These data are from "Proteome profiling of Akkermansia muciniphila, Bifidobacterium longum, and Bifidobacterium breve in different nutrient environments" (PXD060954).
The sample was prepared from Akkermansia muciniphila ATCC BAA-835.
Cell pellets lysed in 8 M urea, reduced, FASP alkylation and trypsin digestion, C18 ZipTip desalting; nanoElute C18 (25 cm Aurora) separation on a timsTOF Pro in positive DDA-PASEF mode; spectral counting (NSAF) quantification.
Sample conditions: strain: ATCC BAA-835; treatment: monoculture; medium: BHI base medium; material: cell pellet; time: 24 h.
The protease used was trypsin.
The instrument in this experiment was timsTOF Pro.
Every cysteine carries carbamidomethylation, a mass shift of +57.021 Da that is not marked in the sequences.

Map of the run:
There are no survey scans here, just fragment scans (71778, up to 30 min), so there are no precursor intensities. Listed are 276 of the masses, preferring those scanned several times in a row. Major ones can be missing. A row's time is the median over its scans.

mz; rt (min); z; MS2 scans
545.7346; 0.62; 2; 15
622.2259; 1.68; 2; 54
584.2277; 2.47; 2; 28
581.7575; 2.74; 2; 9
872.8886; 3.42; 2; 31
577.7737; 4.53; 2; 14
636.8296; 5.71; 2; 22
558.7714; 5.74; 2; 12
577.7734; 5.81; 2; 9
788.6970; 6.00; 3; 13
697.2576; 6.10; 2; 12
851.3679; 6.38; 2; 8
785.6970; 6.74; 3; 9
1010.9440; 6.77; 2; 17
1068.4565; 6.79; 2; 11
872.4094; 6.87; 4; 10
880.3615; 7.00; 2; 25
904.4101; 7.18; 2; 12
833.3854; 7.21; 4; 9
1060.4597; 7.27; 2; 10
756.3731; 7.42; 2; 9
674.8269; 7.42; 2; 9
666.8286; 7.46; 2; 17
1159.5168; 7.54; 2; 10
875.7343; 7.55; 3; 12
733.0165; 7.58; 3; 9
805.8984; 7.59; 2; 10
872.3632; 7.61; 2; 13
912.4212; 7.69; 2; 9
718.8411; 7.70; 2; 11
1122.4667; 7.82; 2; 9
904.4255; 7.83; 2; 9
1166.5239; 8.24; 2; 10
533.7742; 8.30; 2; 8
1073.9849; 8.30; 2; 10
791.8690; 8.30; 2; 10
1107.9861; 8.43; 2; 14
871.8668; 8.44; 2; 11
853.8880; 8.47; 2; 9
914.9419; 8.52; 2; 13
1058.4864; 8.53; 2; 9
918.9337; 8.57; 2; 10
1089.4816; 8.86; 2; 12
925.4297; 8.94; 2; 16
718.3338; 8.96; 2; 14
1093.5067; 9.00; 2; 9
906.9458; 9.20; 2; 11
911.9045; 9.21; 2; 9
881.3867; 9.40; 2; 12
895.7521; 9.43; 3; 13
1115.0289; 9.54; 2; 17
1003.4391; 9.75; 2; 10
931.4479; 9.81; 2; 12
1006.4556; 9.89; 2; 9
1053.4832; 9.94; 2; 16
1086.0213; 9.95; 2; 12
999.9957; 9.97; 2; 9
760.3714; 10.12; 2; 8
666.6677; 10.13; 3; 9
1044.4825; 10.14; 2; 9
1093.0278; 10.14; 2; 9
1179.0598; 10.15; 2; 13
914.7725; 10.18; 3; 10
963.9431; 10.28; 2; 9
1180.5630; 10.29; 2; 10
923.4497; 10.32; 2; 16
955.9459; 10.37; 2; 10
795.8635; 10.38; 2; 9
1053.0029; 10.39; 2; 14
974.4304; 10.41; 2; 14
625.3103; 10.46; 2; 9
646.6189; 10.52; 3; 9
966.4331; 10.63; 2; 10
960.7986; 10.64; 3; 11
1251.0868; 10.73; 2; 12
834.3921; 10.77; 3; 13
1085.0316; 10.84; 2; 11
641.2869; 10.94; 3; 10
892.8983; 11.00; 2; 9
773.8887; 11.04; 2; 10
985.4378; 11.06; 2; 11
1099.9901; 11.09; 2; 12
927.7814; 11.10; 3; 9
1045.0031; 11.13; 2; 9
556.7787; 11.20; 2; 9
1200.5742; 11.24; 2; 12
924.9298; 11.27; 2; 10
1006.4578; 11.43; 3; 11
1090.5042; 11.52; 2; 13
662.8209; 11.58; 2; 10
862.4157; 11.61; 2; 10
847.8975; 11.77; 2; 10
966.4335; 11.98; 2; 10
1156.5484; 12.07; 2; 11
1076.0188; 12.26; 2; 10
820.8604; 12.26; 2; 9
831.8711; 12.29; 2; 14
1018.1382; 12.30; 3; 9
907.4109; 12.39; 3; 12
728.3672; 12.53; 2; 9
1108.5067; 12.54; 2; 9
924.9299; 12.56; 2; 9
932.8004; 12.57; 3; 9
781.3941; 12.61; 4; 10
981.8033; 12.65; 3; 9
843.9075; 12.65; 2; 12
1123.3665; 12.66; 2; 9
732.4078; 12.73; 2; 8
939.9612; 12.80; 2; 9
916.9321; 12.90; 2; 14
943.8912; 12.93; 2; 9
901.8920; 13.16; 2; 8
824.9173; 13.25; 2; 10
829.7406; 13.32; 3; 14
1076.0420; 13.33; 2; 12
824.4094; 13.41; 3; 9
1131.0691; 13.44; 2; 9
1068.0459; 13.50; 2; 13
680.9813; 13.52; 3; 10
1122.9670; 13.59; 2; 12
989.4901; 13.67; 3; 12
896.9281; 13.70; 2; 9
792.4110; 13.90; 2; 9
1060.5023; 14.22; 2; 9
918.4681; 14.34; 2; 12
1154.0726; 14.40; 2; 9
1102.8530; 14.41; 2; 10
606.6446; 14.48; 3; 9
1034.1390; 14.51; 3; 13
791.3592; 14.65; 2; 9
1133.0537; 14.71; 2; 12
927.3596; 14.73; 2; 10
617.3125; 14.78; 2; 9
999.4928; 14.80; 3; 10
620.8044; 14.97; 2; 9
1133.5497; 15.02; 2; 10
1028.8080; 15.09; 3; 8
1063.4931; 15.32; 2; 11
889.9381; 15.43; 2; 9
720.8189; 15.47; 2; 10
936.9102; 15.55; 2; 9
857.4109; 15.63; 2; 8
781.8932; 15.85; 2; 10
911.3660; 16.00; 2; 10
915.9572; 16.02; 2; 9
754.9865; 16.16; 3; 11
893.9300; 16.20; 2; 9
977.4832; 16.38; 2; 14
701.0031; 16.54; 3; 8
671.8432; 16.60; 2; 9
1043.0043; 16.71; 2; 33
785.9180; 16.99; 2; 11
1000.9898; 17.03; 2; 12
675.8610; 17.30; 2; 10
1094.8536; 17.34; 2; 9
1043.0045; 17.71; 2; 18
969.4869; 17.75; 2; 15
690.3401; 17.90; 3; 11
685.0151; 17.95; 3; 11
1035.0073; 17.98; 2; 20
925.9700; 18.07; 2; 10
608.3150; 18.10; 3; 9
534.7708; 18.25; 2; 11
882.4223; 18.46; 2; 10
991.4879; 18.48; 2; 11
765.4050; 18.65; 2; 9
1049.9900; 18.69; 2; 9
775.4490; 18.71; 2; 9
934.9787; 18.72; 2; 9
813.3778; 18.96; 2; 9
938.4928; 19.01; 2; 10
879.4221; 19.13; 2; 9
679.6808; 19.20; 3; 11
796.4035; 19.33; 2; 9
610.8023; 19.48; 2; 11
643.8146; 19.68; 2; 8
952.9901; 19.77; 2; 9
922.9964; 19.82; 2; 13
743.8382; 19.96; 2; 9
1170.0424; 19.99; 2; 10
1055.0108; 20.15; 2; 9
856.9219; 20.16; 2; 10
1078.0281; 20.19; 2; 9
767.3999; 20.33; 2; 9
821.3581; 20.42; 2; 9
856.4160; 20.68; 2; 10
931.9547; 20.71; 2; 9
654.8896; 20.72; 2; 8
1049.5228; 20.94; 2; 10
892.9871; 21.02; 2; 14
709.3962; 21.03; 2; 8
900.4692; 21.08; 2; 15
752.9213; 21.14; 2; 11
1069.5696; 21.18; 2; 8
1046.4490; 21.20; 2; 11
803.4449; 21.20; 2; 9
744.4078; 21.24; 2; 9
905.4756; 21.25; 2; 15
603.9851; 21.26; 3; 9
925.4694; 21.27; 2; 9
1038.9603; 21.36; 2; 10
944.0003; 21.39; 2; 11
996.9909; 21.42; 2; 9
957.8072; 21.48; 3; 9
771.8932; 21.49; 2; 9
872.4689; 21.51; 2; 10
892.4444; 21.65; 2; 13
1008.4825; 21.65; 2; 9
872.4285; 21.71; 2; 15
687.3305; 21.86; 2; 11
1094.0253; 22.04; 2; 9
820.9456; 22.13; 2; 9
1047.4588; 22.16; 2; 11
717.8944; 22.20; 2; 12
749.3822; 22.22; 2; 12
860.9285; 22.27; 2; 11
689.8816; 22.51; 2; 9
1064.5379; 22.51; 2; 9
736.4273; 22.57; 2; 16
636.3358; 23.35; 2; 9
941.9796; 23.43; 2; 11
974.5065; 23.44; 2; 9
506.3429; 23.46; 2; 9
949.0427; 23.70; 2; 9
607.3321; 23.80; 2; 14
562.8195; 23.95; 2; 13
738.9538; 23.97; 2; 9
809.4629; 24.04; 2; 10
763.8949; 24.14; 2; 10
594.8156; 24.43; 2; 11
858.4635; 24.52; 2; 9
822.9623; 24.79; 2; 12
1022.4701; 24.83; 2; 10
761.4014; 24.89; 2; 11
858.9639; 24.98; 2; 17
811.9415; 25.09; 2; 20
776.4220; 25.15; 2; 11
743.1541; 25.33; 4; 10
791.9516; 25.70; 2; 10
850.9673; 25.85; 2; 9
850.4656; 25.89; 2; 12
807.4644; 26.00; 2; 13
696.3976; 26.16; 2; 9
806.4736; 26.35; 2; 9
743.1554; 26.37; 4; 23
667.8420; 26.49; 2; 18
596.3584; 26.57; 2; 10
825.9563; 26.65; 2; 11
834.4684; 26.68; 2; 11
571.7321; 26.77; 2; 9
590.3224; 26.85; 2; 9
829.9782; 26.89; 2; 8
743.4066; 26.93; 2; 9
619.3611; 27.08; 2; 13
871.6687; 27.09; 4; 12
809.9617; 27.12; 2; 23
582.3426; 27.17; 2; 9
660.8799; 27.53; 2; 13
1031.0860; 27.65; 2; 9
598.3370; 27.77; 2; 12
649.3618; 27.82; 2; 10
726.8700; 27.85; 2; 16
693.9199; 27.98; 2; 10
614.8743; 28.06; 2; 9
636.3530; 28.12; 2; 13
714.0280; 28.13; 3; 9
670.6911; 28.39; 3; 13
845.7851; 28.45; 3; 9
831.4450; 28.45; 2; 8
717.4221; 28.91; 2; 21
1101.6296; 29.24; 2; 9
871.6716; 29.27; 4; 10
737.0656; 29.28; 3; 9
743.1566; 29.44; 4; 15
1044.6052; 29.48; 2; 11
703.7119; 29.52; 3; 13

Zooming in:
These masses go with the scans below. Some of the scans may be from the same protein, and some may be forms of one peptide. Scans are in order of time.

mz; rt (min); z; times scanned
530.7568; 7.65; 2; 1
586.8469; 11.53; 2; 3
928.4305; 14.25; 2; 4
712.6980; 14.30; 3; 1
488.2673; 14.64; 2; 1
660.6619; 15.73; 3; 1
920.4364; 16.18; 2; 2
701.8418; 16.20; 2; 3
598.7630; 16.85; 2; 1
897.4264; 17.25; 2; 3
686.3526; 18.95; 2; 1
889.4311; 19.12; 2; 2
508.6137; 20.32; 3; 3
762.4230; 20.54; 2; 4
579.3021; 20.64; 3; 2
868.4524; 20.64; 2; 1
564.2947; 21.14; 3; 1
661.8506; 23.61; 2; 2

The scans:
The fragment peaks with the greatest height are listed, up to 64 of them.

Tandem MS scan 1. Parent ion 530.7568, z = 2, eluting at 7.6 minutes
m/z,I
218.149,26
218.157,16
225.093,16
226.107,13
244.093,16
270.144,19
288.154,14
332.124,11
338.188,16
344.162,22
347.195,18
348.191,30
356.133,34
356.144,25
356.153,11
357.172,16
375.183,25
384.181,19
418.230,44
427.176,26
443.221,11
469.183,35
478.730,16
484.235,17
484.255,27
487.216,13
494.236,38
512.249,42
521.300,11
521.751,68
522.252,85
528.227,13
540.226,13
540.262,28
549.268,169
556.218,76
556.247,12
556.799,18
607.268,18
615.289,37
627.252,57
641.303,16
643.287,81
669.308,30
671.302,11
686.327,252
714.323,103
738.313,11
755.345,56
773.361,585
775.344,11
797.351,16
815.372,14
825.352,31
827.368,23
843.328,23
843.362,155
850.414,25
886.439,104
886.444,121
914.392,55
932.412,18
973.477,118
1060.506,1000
Top candidate: SSISHMAEAK
Assignment confidence: confident
Other possibilities: none close
From: Tetratricopeptide TPR_2 repeat protein (Amuc_1240, B2URI0)
Marked peaks: y2 (218.15), b3-H2O (270.14), b3 (288.15), y3 (347.20), b4-H2O (357.17), b4 (375.18), y4 (418.23), int SHMA (427.18), int HMAE (469.18), y9-NH3++ (478.73), b5-H2O (494.24), b5 (512.25), p-H2O++ (521.75), p-NH3++ (522.25), y5 (549.27), a6 (615.29), b6 (643.29), y6-NH3 (669.31), y6 (686.33), b7 (714.32), y7-H2O (755.35), y7 (773.36), a8 (815.37), b8-H2O (825.35), b8 (843.36), y8 (886.44), b9 (914.39), y9 (973.48), p (1060.51)

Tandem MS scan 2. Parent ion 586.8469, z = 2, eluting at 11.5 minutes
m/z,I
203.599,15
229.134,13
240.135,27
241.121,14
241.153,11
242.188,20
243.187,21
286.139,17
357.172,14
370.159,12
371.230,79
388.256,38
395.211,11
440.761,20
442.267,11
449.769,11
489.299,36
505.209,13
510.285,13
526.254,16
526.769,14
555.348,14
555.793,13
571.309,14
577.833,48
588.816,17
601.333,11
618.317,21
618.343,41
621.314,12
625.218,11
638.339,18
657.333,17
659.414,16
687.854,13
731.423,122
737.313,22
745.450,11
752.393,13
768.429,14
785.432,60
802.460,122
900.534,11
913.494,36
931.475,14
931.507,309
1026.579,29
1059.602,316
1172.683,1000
Top candidate: LKEALETLQK
Assignment confidence: confident
Other possibilities: none close
From: Tetratricopeptide TPR_2 repeat protein (Amuc_1240, B2URI0)
Marked peaks: b2 (242.19), b3 (371.23), y3 (388.26), b8-H2O++ (440.76), b4 (442.27), b8++ (449.77), y4 (489.30), b5 (555.35), p-H2O++ (577.83), y5 (618.34), y6 (731.42), b7-NH3 (768.43), b7 (785.43), y7 (802.46), y8-H2O (913.49), y8 (931.51), b9 (1026.58), y9 (1059.60), p (1172.68)

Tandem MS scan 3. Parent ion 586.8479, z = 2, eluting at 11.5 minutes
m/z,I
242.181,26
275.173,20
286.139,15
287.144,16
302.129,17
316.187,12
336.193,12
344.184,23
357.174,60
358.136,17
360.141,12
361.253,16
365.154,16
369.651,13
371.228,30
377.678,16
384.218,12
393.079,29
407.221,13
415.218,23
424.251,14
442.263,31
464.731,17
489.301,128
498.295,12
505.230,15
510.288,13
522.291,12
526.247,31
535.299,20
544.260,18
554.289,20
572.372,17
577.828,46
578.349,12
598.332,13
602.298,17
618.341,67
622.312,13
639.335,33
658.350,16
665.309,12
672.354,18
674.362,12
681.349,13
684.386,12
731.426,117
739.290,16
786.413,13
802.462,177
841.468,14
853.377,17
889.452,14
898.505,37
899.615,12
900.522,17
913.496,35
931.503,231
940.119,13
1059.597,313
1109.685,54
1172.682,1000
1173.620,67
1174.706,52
The same precursor as scan 2 and at about the same time. Shared peaks include that scan's b3, b4, y4, y5, y6, y7, y8 and y9.
Top candidate: LKEALETLQK
Assignment confidence: confident
Other possibilities: none close
From: Tetratricopeptide TPR_2 repeat protein (Amuc_1240, B2URI0)
Marked peaks: b2 (242.18), y2 (275.17), b3 (371.23), b7-H2O++ (384.22), int ALET (415.22), b4-H2O (424.25), b4 (442.26), y4 (489.30), y5 (618.34), b6 (684.39), y6 (731.43), y7 (802.46), y8-H2O (913.50), y8 (931.50), y9 (1059.60), p (1172.68)

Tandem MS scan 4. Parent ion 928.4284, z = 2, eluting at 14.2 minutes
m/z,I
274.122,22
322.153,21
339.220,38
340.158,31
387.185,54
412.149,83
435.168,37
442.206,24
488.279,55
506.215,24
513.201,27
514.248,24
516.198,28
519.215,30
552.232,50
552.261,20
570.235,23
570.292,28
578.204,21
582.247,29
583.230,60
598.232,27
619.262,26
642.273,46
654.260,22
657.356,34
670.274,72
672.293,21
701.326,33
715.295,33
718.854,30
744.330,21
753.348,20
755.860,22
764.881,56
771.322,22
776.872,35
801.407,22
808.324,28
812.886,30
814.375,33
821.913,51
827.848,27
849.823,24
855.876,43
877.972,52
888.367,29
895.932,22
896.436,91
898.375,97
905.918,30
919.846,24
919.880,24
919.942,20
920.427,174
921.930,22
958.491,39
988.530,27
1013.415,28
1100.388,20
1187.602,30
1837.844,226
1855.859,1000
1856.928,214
Top candidate: YM[Oxidation]TWATQNDQLQNVK
Assignment confidence: probable
Other possibilities: none close
From: Tetratricopeptide TPR_2 repeat protein (Amuc_1240, B2URI0)
Marked peaks: b3 (412.15), y4 (488.28), a4 (570.24), b4 (598.23), y13-NH3++ (764.88), p-CH4SO++ (896.44), b7 (898.38), y8 (958.49), y10 (1187.60), p (1855.86)

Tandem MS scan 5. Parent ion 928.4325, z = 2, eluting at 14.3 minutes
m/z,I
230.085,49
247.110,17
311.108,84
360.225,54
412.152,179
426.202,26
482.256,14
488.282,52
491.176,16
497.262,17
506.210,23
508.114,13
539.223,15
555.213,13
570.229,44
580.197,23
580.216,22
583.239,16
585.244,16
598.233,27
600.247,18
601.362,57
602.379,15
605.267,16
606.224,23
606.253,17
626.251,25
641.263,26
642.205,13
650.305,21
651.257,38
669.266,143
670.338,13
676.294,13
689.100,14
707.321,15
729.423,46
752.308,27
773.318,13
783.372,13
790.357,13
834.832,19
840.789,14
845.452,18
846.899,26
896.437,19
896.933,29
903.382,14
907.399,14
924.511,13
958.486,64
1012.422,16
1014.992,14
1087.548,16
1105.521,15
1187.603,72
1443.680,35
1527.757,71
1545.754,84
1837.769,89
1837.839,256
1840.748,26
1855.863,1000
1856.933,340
The same precursor as scan 4 and at about the same time. The peaks in common include that scan's b3, b4, y4, y8 and y10.
Top candidate: YM[Oxidation]TWATQNDQLQNVK
Assignment confidence: confident
Other possibilities: none close
From: Tetratricopeptide TPR_2 repeat protein (Amuc_1240, B2URI0)
Marked peaks: b2 (311.11), y3 (360.23), b3 (412.15), y4 (488.28), b4-H2O (580.22), b4 (598.23), y5 (601.36), b5-CH4SO (605.27), b5-H2O (651.26), b5 (669.27), y6 (729.42), b6-H2O (752.31), y14++ (846.90), p-CH4SO++ (896.44), p-CH4SO++ M+1 (896.93), y8 (958.49), b8 (1012.42), y10 (1187.60), y13-H2O (1527.76), y13 (1545.75), p (1855.86)

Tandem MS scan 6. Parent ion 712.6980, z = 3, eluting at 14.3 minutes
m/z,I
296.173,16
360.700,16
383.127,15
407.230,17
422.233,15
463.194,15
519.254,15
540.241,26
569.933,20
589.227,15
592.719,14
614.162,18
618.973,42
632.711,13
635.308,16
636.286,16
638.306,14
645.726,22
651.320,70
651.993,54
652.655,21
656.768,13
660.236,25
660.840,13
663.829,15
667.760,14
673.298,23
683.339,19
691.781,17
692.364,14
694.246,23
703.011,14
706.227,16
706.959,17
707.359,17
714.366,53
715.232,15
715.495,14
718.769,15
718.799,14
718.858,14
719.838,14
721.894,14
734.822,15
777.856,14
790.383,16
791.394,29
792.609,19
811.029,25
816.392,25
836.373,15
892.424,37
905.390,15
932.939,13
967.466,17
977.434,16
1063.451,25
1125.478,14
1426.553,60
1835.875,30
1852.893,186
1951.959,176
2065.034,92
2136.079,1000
Top candidate: ALVASNNFLKDEDQPYRR
Assignment confidence: possible
Other possibilities: none close
From: Tetratricopeptide TPR_2 repeat protein (Amuc_1240, B2URI0), if the peptide is right
Marked peaks: y4++ (296.17), y16-H2O++ (967.47), y15-NH3 (1835.88), y15 (1852.89), y16 (1951.96), y17 (2065.03), p (2136.08)

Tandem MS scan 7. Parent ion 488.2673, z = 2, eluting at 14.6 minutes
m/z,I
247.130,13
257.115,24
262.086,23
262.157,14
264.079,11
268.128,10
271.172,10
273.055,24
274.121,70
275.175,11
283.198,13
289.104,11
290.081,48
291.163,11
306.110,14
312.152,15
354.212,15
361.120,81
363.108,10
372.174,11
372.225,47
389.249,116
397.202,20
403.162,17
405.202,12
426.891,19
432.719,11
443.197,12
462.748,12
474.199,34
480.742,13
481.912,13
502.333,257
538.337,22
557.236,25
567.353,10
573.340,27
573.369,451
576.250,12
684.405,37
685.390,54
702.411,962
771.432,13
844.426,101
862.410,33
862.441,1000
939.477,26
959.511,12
Top candidate: ICEALTLR
Assignment confidence: confident
Other possibilities: none close
From: Tetratricopeptide TPR_2 repeat protein (Amuc_1240, B2URI0)
Marked peaks: int CE-CO (262.09), y2-NH3 (271.17), b2 (274.12), int CE (290.08), y3-NH3 (372.23), y3 (389.25), b3 (403.16), b4 (474.20), y4 (502.33), y5 (573.37), y6-H2O (684.41), y6-NH3 (685.39), y6 (702.41), y7-H2O (844.43), y7 (862.44)

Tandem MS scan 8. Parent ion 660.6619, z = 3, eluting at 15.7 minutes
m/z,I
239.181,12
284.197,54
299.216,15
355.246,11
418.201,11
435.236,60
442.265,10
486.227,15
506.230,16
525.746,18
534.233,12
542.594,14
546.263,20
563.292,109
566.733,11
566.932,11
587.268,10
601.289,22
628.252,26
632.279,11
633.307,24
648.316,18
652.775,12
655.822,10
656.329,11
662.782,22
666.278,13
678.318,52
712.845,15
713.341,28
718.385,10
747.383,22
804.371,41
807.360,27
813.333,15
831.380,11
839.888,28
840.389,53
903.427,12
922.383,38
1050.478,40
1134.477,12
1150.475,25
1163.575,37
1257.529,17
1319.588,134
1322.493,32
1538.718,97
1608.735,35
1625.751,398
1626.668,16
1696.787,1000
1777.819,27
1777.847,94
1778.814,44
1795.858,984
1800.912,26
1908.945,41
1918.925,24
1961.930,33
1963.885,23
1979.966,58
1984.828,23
Top candidate: ALVASNNFLKDEDQPYR
Assignment confidence: confident
Other possibilities: none close
From: Tetratricopeptide TPR_2 repeat protein (Amuc_1240, B2URI0)
Marked peaks: b3 (284.20), y3 (435.24), b5 (442.27), y8++ (525.75), y4-NH3 (546.26), y4 (563.29), y10++ (655.82), y10++ M+1 (656.33), y5 (678.32), y11++ (712.85), y13-H2O++ (804.37), y6 (807.36), y14-H2O++ (839.89), y14-NH3++ (840.39), y7 (922.38), y8 (1050.48), y9 (1163.58), y12 (1538.72), y13-NH3 (1608.74), y13 (1625.75), y14 (1696.79), y15-H2O (1777.85), y15-NH3 (1778.81), y15 (1795.86), y16 (1908.95), p (1979.97)

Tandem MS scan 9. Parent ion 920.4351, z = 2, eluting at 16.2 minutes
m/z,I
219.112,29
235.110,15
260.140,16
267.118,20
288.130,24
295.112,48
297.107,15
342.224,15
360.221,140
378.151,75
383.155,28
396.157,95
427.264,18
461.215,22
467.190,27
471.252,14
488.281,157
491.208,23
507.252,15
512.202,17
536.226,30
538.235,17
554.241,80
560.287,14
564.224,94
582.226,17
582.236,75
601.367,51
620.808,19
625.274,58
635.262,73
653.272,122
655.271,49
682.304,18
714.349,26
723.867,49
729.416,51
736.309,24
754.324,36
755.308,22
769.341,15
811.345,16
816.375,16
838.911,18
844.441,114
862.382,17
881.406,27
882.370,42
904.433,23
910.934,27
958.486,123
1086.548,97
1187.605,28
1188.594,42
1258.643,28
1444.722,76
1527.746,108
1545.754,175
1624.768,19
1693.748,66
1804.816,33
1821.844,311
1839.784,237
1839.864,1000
Against scan 4, the neutral mass is about 15.99 Da lighter. The peaks in common include scan 4's y4, y8 and y10. Moved by the same mass: scan 4's b3 to 396.16, b4 to 582.24, b7 to 882.37.
Top candidate: YMTWATQNDQLQNVK
Assignment confidence: confident
Other possibilities: none close
From: Tetratricopeptide TPR_2 repeat protein (Amuc_1240, B2URI0)
Marked peaks: a2 (267.12), b2 (295.11), y3 (360.22), b3-H2O (378.15), b3 (396.16), y4-NH3 (471.25), y4 (488.28), a4 (554.24), b4-H2O (564.22), b4 (582.24), y5 (601.37), y11-H2O++ (620.81), a5 (625.27), b5-H2O (635.26), b5 (653.27), y12-NH3++ (714.35), y6 (729.42), b6-H2O (736.31), b6 (754.32), y14++ (838.91), y7 (844.44), b7 (882.37), y8 (958.49), y9 (1086.55), y10 (1187.61), y11 (1258.64), y12 (1444.72), y13-H2O (1527.75), y13 (1545.75), b14 (1693.75), p (1839.86)

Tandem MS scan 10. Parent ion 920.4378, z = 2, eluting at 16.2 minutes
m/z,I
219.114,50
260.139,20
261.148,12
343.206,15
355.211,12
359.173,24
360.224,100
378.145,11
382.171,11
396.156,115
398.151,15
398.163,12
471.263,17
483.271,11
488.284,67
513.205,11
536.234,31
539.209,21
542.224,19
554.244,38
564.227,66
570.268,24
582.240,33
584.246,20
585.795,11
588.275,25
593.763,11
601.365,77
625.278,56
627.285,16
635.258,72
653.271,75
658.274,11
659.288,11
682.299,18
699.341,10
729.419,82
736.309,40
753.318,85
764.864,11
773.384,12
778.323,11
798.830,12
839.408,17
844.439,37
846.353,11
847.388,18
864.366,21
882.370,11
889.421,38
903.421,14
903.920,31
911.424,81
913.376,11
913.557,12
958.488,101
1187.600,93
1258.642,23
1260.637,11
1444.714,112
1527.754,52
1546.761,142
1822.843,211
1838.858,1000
The same precursor as scan 9 and at about the same time. Recurring here: scan 9's y4, y5, y6, y7, y8, y10, y11 and y12.
Top candidate: YMTWATQNDQLQNVK
Assignment confidence: confident
Other possibilities: none close
From: Tetratricopeptide TPR_2 repeat protein (Amuc_1240, B2URI0)
Marked peaks: int TWA (359.17), y3 (360.22), b3-H2O (378.15), b3 (396.16), y4-NH3 (471.26), y4 (488.28), a4 (554.24), b4-H2O (564.23), b4 (582.24), y10-NH3++ (585.80), y5 (601.37), a5 (625.28), b5-H2O (635.26), b5 (653.27), y6 (729.42), b6-H2O (736.31), y13-NH3++ (764.86), y13++ (773.38), y7 (844.44), b7-H2O (864.37), b7 (882.37), p-H2O++ (911.42), y8 (958.49), y10 (1187.60), y11 (1258.64), y12 (1444.71), y13-H2O (1527.75)

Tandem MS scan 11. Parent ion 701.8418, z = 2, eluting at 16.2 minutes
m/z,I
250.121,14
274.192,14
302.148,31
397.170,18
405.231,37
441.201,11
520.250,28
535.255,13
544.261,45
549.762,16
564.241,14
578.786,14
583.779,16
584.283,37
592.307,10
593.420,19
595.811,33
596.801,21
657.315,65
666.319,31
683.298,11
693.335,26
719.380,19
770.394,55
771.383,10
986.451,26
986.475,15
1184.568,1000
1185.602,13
Top candidate: AFPTSELHDMVR
Assignment confidence: confident
Other possibilities: none close
From: Tetratricopeptide TPR_2 repeat protein (Amuc_1240, B2URI0)
Marked peaks: y2 (274.19), y3 (405.23), y4 (520.25), y9-H2O++ (535.26), y9++ (544.26), y10-H2O++ (583.78), y10-NH3++ (584.28), y5 (657.32), y11++ (666.32), p-NH3++ (693.34), y6 (770.39), y8 (986.48), y10 (1184.57)

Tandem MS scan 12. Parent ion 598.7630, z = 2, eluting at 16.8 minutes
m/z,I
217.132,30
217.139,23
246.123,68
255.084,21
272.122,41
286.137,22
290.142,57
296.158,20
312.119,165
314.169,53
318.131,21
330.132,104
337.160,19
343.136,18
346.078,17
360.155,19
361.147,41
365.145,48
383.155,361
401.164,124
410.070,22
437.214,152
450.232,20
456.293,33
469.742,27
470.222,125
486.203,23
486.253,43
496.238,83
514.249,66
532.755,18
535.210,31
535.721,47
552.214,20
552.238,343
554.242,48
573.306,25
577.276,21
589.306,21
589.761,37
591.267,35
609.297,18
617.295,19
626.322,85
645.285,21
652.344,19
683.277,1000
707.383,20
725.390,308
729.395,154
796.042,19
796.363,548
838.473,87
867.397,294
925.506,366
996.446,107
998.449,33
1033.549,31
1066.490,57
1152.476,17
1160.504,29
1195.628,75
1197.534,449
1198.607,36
Top candidate: EAEALMDFDR
Assignment confidence: confident
Other possibilities: none close
From: Tetratricopeptide TPR_2 repeat protein (Amuc_1240, B2URI0)
Marked peaks: int AEA (272.12), y2 (290.14), int EAL-H2O (296.16), b3-H2O (312.12), int EAL (314.17), b3 (330.13), int LMD (360.16), b4-H2O (383.16), b4 (401.16), y3 (437.21), a5 (486.25), b5-H2O (496.24), b5 (514.25), y4-NH3 (535.21), y4 (552.24), p-H2O++ (589.76), a6 (617.30), b6 (645.29), y5 (683.28), y6 (796.36), y7 (867.40), y8 (996.45)

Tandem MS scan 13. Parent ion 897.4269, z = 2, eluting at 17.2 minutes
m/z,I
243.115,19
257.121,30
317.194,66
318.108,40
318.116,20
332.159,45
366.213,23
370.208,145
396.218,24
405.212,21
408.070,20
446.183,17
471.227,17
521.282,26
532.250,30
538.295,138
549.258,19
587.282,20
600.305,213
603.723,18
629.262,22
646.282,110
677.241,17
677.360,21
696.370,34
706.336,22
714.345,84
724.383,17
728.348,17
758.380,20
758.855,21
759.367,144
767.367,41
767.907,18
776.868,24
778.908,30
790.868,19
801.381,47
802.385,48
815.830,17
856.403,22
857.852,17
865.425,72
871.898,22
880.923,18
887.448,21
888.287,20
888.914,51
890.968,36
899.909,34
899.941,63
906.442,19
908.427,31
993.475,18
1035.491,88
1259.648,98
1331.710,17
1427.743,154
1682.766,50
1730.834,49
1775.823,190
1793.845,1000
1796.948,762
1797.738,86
Top candidate: LM[Oxidation]AAENLFSSNPADAAR
Assignment confidence: confident
Other possibilities: none close
From: Tetratricopeptide TPR_2 repeat protein (Amuc_1240, B2URI0)
Marked peaks: b2-H2O (243.12), y3 (317.19), b3 (332.16), b5 (532.25), y6 (600.31), b6-NH3 (629.26), b6 (646.28), y7 (714.35), y15-NH3++ (758.86), b7 (759.37), y15++ (767.37), y8 (801.38), y8 M+1 (802.39), p-CH4SO++ (865.43), p-NH3++ (888.91), b8 (906.44), b9 (993.48), y10 (1035.49), p (1793.85)

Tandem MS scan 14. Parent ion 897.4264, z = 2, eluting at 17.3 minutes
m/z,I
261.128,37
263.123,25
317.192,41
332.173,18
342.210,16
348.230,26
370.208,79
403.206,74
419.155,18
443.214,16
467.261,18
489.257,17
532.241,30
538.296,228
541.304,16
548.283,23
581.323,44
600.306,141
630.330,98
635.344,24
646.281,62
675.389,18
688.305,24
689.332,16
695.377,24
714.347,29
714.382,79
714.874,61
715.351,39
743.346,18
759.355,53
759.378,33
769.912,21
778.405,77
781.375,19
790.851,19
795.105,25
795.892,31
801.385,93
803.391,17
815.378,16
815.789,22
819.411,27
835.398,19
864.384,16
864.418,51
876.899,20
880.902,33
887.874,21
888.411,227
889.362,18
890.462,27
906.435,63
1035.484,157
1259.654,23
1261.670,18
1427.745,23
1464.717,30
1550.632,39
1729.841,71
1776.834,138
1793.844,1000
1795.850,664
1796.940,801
The same precursor as scan 13 and at about the same time. Recurring here: scan 13's b6, b7, b8, y3, y6, y7, y8 and y10.
Top candidate: LM[Oxidation]AAENLFSSNPADAAR
Assignment confidence: confident
Other possibilities: none close
From: Tetratricopeptide TPR_2 repeat protein (Amuc_1240, B2URI0)
Marked peaks: b2 (261.13), y3 (317.19), b4 (403.21), b5 (532.24), y6 (600.31), b6 (646.28), y7 (714.35), b7 (759.38), y8 (801.39), y9 (888.41), b8 (906.44), y10 (1035.48), p (1793.84)

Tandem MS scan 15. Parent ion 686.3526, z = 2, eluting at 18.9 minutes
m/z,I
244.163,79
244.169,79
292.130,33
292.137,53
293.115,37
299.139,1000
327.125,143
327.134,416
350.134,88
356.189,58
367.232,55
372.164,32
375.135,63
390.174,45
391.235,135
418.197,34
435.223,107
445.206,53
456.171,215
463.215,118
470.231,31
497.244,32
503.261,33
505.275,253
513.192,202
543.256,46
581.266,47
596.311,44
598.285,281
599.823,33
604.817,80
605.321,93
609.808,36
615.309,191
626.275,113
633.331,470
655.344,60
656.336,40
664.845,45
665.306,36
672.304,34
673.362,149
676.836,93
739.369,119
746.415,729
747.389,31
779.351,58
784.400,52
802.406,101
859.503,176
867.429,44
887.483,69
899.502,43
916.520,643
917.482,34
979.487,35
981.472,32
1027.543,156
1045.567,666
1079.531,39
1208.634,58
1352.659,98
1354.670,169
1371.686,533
Top candidate: YYEGLIQNFPK
Assignment confidence: confident
Other possibilities: none close
From: Tetratricopeptide TPR_2 repeat protein (Amuc_1240, B2URI0)
Marked peaks: y2 (244.16), int YE (293.12), a2 (299.14), b2 (327.13), int YEG (350.13), int IQN (356.19), int QNF (390.17), y3 (391.24), b3 (456.17), int YEGL (463.22), int IQNF (503.26), y4 (505.28), b4 (513.19), y10-NH3++ (596.31), a5 (598.29), y10++ (604.82), y10++ M+1 (605.32), b5 (626.28), y5 (633.33), b6 (739.37), y6 (746.42), y7 (859.50), b7 (867.43), y8-NH3 (899.50), y8 (916.52), b8 (981.47), y9-H2O (1027.54), y9 (1045.57), y10 (1208.63), p (1371.69)

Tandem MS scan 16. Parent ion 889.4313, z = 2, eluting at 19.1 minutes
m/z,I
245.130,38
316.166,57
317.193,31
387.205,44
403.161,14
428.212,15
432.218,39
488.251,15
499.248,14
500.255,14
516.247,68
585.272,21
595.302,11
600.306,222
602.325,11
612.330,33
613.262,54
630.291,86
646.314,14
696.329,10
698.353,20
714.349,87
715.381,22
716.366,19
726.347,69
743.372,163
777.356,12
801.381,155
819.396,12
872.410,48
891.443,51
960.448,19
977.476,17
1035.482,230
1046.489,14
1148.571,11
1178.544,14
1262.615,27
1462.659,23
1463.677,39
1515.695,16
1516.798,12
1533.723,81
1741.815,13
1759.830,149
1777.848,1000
Relative to scan 14, the neutral mass is about 15.99 Da lighter. The peaks in common include that scan's y3, y6, y7, y8 and y10. Moved by the same mass: that scan's b2 to 245.13, b5 to 516.25, b6 to 630.29, b7 to 743.37.
Top candidate: LMAAENLFSSNPADAAR
Assignment confidence: confident
Other possibilities: none close
From: Tetratricopeptide TPR_2 repeat protein (Amuc_1240, B2URI0)
Marked peaks: b2 (245.13), b3 (316.17), y3 (317.19), b4 (387.21), int MAAE (403.16), int AENL (428.21), y4 (432.22), a5 (488.25), b5 (516.25), y6 (600.31), b6-NH3 (613.26), b6 (630.29), y13++ (696.33), y7 (714.35), a7 (715.38), b7-NH3 (726.35), b7 (743.37), y8 (801.38), b9-NH3 (960.45), b9 (977.48), y10 (1035.48), b10-H2O (1046.49), y11 (1148.57), b11 (1178.54), y12 (1262.62), y15 (1533.72), p (1777.85)

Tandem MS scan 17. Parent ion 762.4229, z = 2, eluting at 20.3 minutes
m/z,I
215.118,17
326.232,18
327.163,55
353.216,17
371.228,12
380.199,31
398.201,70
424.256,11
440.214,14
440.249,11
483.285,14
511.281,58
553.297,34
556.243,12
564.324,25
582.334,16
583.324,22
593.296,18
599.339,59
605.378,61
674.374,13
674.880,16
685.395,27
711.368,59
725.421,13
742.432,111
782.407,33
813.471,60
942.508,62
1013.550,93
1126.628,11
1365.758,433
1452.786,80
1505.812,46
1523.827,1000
Top candidate: ASPAALAEAHFLLGR
Assignment confidence: probable
Other possibilities: none close
From: Tetratricopeptide TPR_2 repeat protein (Amuc_1240, B2URI0)
Marked peaks: b4 (327.16), int PAAL (353.22), b5-H2O (380.20), b5 (398.20), int PAALA (424.26), b6 (511.28), int PAALAE (553.30), b7-H2O (564.32), b7 (582.33), y11++ (599.34), y5 (605.38), y13-H2O++ (674.37), y13-NH3++ (674.88), b8 (711.37), y6-NH3 (725.42), y6 (742.43), b9 (782.41), y7 (813.47), y8 (942.51), y9 (1013.55), y10 (1126.63), y13 (1365.76), y14 (1452.79), p (1523.83)

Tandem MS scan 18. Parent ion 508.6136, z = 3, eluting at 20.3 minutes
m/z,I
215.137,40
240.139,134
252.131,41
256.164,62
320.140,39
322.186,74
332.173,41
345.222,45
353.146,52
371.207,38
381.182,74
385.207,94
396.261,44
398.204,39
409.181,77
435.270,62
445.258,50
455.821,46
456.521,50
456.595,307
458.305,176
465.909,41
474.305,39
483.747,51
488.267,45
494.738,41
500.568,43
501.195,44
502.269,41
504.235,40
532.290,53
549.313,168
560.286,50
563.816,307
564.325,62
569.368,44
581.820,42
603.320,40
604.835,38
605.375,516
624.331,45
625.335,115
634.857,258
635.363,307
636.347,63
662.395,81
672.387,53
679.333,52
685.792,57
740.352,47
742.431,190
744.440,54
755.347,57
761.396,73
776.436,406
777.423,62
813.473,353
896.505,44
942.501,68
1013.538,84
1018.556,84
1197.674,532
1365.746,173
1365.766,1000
Same neutral mass as scan 17, at another charge and at about the same time. The peaks in common include that scan's b5, y5, y6, y7, y8, y9 and y13.
Top candidate: ASPAALAEAHFLLGR
Assignment confidence: confident
Other possibilities: none close
From: Tetratricopeptide TPR_2 repeat protein (Amuc_1240, B2URI0)
Marked peaks: int AAL (256.16), y3 (345.22), int ALAE (385.21), b5 (398.20), int AEAH (409.18), y4 (458.31), y10++ (563.82), y5 (605.38), y12++ (634.86), y12++ M+1 (635.36), y6 (742.43), y7 (813.47), y8 (942.50), y9 (1013.54), y11 (1197.67), y13 (1365.77)

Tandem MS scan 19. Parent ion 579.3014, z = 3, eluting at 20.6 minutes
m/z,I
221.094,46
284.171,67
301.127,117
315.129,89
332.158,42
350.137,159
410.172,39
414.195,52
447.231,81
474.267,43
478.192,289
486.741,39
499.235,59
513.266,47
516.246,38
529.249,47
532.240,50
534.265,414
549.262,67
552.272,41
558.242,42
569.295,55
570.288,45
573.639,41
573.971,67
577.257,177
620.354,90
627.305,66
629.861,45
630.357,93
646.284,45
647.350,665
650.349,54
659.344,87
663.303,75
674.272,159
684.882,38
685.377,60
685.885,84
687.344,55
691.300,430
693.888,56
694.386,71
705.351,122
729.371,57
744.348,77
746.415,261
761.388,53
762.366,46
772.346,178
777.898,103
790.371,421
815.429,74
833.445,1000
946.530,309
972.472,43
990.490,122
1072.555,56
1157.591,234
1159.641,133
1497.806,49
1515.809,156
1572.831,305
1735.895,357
Top candidate: YGEQVNVLSVLSYHK
Assignment confidence: confident
Other possibilities: none close
From: Tetratricopeptide TPR_2 repeat protein (Amuc_1240, B2URI0)
Marked peaks: b2 (221.09), y2 (284.17), int YH (301.13), int GEQ (315.13), b3 (350.14), int GEQV (414.20), y3 (447.23), b4 (478.19), y4 (534.27), a5 (549.26), b5 (577.26), y11++ (629.86), y5 (647.35), a6 (663.30), b6-NH3 (674.27), y12-H2O++ (684.88), y12-NH3++ (685.38), y12-NH3++ M+1 (685.89), b6 (691.30), y12++ (693.89), y12++ M+1 (694.39), y6 (746.42), b7 (790.37), y7-H2O (815.43), y7 (833.45), y8 (946.53), b9-H2O (972.47), b9 (990.49), y10 (1159.64), y13-H2O (1497.81), y13 (1515.81), y14 (1572.83), p (1735.90)

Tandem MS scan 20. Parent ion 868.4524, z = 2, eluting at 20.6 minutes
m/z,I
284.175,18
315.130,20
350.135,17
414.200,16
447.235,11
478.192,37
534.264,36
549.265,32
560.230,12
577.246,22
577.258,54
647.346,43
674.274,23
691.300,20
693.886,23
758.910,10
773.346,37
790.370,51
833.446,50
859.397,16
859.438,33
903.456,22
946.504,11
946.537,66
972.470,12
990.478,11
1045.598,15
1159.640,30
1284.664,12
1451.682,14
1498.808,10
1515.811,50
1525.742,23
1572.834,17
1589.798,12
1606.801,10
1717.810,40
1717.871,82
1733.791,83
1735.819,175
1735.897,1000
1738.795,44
The same neutral mass as scan 19, in a different charge state and at about the same time. Shared peaks include that scan's y4, y5, y7, y8, y10, y12++, y13 and y14.
Top candidate: YGEQVNVLSVLSYHK
Assignment confidence: confident
Other possibilities: none close
From: Tetratricopeptide TPR_2 repeat protein (Amuc_1240, B2URI0)
Marked peaks: y2 (284.18), int GEQ (315.13), b3 (350.14), int GEQV (414.20), y3 (447.24), b4 (478.19), y4 (534.26), a5 (549.27), b5-NH3 (560.23), b5 (577.26), y5 (647.35), b6-NH3 (674.27), b6 (691.30), y12++ (693.89), b7-NH3 (773.35), b7 (790.37), y7 (833.45), p-H2O++ (859.44), b8 (903.46), y8 (946.54), b9-H2O (972.47), b9 (990.48), y9 (1045.60), y10 (1159.64), y13-NH3 (1498.81), y13 (1515.81), y14 (1572.83), b14 (1589.80), p (1735.90)

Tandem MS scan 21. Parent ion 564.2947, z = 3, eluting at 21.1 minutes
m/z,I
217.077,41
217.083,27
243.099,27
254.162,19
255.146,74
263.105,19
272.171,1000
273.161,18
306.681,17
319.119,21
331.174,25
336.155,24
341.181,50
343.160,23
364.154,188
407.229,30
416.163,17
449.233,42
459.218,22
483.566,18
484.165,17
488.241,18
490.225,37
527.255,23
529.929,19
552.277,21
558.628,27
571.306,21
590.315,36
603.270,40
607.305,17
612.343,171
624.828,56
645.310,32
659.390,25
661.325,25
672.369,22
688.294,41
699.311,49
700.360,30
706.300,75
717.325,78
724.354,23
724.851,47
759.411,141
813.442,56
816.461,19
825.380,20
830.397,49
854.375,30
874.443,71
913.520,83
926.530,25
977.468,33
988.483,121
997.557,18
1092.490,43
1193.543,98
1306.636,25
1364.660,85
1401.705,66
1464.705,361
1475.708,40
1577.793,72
Top candidate: LLTDFINDFPKDPR
Assignment confidence: confident
Other possibilities: none close
From: Tetratricopeptide TPR_2 repeat protein (Amuc_1240, B2URI0)
Marked peaks: int TD (217.08), y2-H2O (254.16), y2-NH3 (255.15), y2 (272.17), y5++ (306.68), int PKD (341.18), int IND (343.16), int DFIN (490.23), p-NH3+++ (558.63), b5 (590.32), y5 (612.34), y10++ (624.83), y12-NH3++ (724.35), y6 (759.41), y7 (874.44), y8 (988.48), b12-H2O (1401.71), y12 (1464.71), y13 (1577.79)

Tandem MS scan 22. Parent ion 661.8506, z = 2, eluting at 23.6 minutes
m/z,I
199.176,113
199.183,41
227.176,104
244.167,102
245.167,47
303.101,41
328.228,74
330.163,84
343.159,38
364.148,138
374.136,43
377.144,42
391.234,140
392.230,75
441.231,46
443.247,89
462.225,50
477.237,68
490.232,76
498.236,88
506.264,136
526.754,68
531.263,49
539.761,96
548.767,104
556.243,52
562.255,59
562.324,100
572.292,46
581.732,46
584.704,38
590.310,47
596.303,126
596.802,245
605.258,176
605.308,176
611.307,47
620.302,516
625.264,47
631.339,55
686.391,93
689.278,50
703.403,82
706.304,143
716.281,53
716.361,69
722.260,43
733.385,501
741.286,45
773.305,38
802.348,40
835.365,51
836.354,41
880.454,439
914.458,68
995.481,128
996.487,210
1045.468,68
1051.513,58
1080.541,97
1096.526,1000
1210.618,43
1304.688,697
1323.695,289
Relative to scan 21, this peptide measures about 368.18 Da lighter. Recurring here: that scan's b5. Shifted by that mass: that scan's y5 to 244.17 (y2 here), y6 to 391.23 (y3 here), y7 to 506.26 (y4 here), y8 to 620.30 (y5 here), y12 to 1096.53 (y9 here).
Top candidate: LLTDFINDFPK
Assignment confidence: confident
Other possibilities: none close
From: Tetratricopeptide TPR_2 repeat protein (Amuc_1240, B2URI0)
Marked peaks: a2 (199.18), b2 (227.18), y2 (244.17), b3 (328.23), int LTD (330.16), int IND (343.16), int TDF (364.15), int NDF (377.14), y3 (391.23), b4 (443.25), int LTDF (477.24), int DFIN (490.23), y8++ (498.24), y4 (506.26), y9-H2O++ (539.76), y9++ (548.77), a5 (562.32), b5 (590.31), y10-H2O++ (596.30), y10-NH3++ (596.80), y10++ (605.31), y5 (620.30), b6 (703.40), y6-NH3 (716.36), y6 (733.39), y7 (880.45), b8-H2O (914.46), y8 (995.48), y9 (1096.53)

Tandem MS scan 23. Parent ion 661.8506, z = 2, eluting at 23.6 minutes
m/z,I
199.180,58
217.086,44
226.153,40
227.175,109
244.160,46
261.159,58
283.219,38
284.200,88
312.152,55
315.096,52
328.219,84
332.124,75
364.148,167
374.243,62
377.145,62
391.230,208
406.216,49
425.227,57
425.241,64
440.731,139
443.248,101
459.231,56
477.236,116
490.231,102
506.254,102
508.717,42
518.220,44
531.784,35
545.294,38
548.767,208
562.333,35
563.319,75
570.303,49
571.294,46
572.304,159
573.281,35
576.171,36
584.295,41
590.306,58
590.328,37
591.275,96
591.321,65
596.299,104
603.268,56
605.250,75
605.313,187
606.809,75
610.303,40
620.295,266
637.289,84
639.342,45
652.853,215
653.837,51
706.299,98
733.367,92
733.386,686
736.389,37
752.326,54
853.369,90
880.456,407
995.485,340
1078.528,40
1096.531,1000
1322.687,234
Same precursor as scan 22 and at about the same time. Shared peaks include that scan's y4, y5, y6, y7, y8, y9, y9++ and y10++.
Top candidate: LLTDFINDFPK
Assignment confidence: confident
Other possibilities: none close
From: Tetratricopeptide TPR_2 repeat protein (Amuc_1240, B2URI0)
Marked peaks: a2 (199.18), y2-H2O (226.15), b2 (227.18), int FI (261.16), b3 (328.22), int TDF (364.15), int NDF (377.15), y3 (391.23), b4-H2O (425.24), y7++ (440.73), b4 (443.25), int LTDF (477.24), int DFIN (490.23), y4 (506.25), y9++ (548.77), b5-H2O (572.30), b5 (590.33), y10-H2O++ (596.30), y5-NH3 (603.27), y10++ (605.31), y5 (620.30), p-H2O++ (652.85), y6 (733.39), y7 (880.46), y8 (995.49), y9-H2O (1078.53), y9 (1096.53), p (1322.69)

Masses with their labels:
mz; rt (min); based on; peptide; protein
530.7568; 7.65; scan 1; SSISHMAEAK; Tetratricopeptide TPR_2 repeat protein (B2URI0)
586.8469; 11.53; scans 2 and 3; LKEALETLQK; Tetratricopeptide TPR_2 repeat protein (B2URI0)
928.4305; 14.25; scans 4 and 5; YM[Oxidation]TWATQNDQLQNVK; Tetratricopeptide TPR_2 repeat protein (B2URI0)
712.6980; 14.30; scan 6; ALVASNNFLKDEDQPYRR (uncertain); Tetratricopeptide TPR_2 repeat protein (B2URI0), if the peptide is right
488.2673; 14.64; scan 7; ICEALTLR; Tetratricopeptide TPR_2 repeat protein (B2URI0)
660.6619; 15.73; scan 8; ALVASNNFLKDEDQPYR; Tetratricopeptide TPR_2 repeat protein (B2URI0)
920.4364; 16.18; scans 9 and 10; YMTWATQNDQLQNVK; Tetratricopeptide TPR_2 repeat protein (B2URI0)
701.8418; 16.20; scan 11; AFPTSELHDMVR; Tetratricopeptide TPR_2 repeat protein (B2URI0)
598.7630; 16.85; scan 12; EAEALMDFDR; Tetratricopeptide TPR_2 repeat protein (B2URI0)
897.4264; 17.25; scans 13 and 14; LM[Oxidation]AAENLFSSNPADAAR; Tetratricopeptide TPR_2 repeat protein (B2URI0)
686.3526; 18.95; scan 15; YYEGLIQNFPK; Tetratricopeptide TPR_2 repeat protein (B2URI0)
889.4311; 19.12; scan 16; LMAAENLFSSNPADAAR; Tetratricopeptide TPR_2 repeat protein (B2URI0)
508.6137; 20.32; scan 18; ASPAALAEAHFLLGR; Tetratricopeptide TPR_2 repeat protein (B2URI0)
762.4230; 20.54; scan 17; ASPAALAEAHFLLGR; Tetratricopeptide TPR_2 repeat protein (B2URI0)
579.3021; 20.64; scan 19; YGEQVNVLSVLSYHK; Tetratricopeptide TPR_2 repeat protein (B2URI0)
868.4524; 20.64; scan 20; YGEQVNVLSVLSYHK; Tetratricopeptide TPR_2 repeat protein (B2URI0)
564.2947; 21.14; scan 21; LLTDFINDFPKDPR; Tetratricopeptide TPR_2 repeat protein (B2URI0)
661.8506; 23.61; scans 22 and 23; LLTDFINDFPK; Tetratricopeptide TPR_2 repeat protein (B2URI0)

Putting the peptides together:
- Scans 1, 2, 3, 4, 5, 7, 8, 9, 10, 11, 12, 13, 14, 15, 16, 17, 18, 19, 20, 21, 22 and 23: 13 peptides of Tetratricopeptide TPR_2 repeat protein (Amuc_1240, B2URI0). These scans cover residues 369-397, 435-456, 466-475, 509-534, 544-553, 560-574, 581-590, 623-637 and 657-673 of its 795 residues. Scan 6 may belong here too.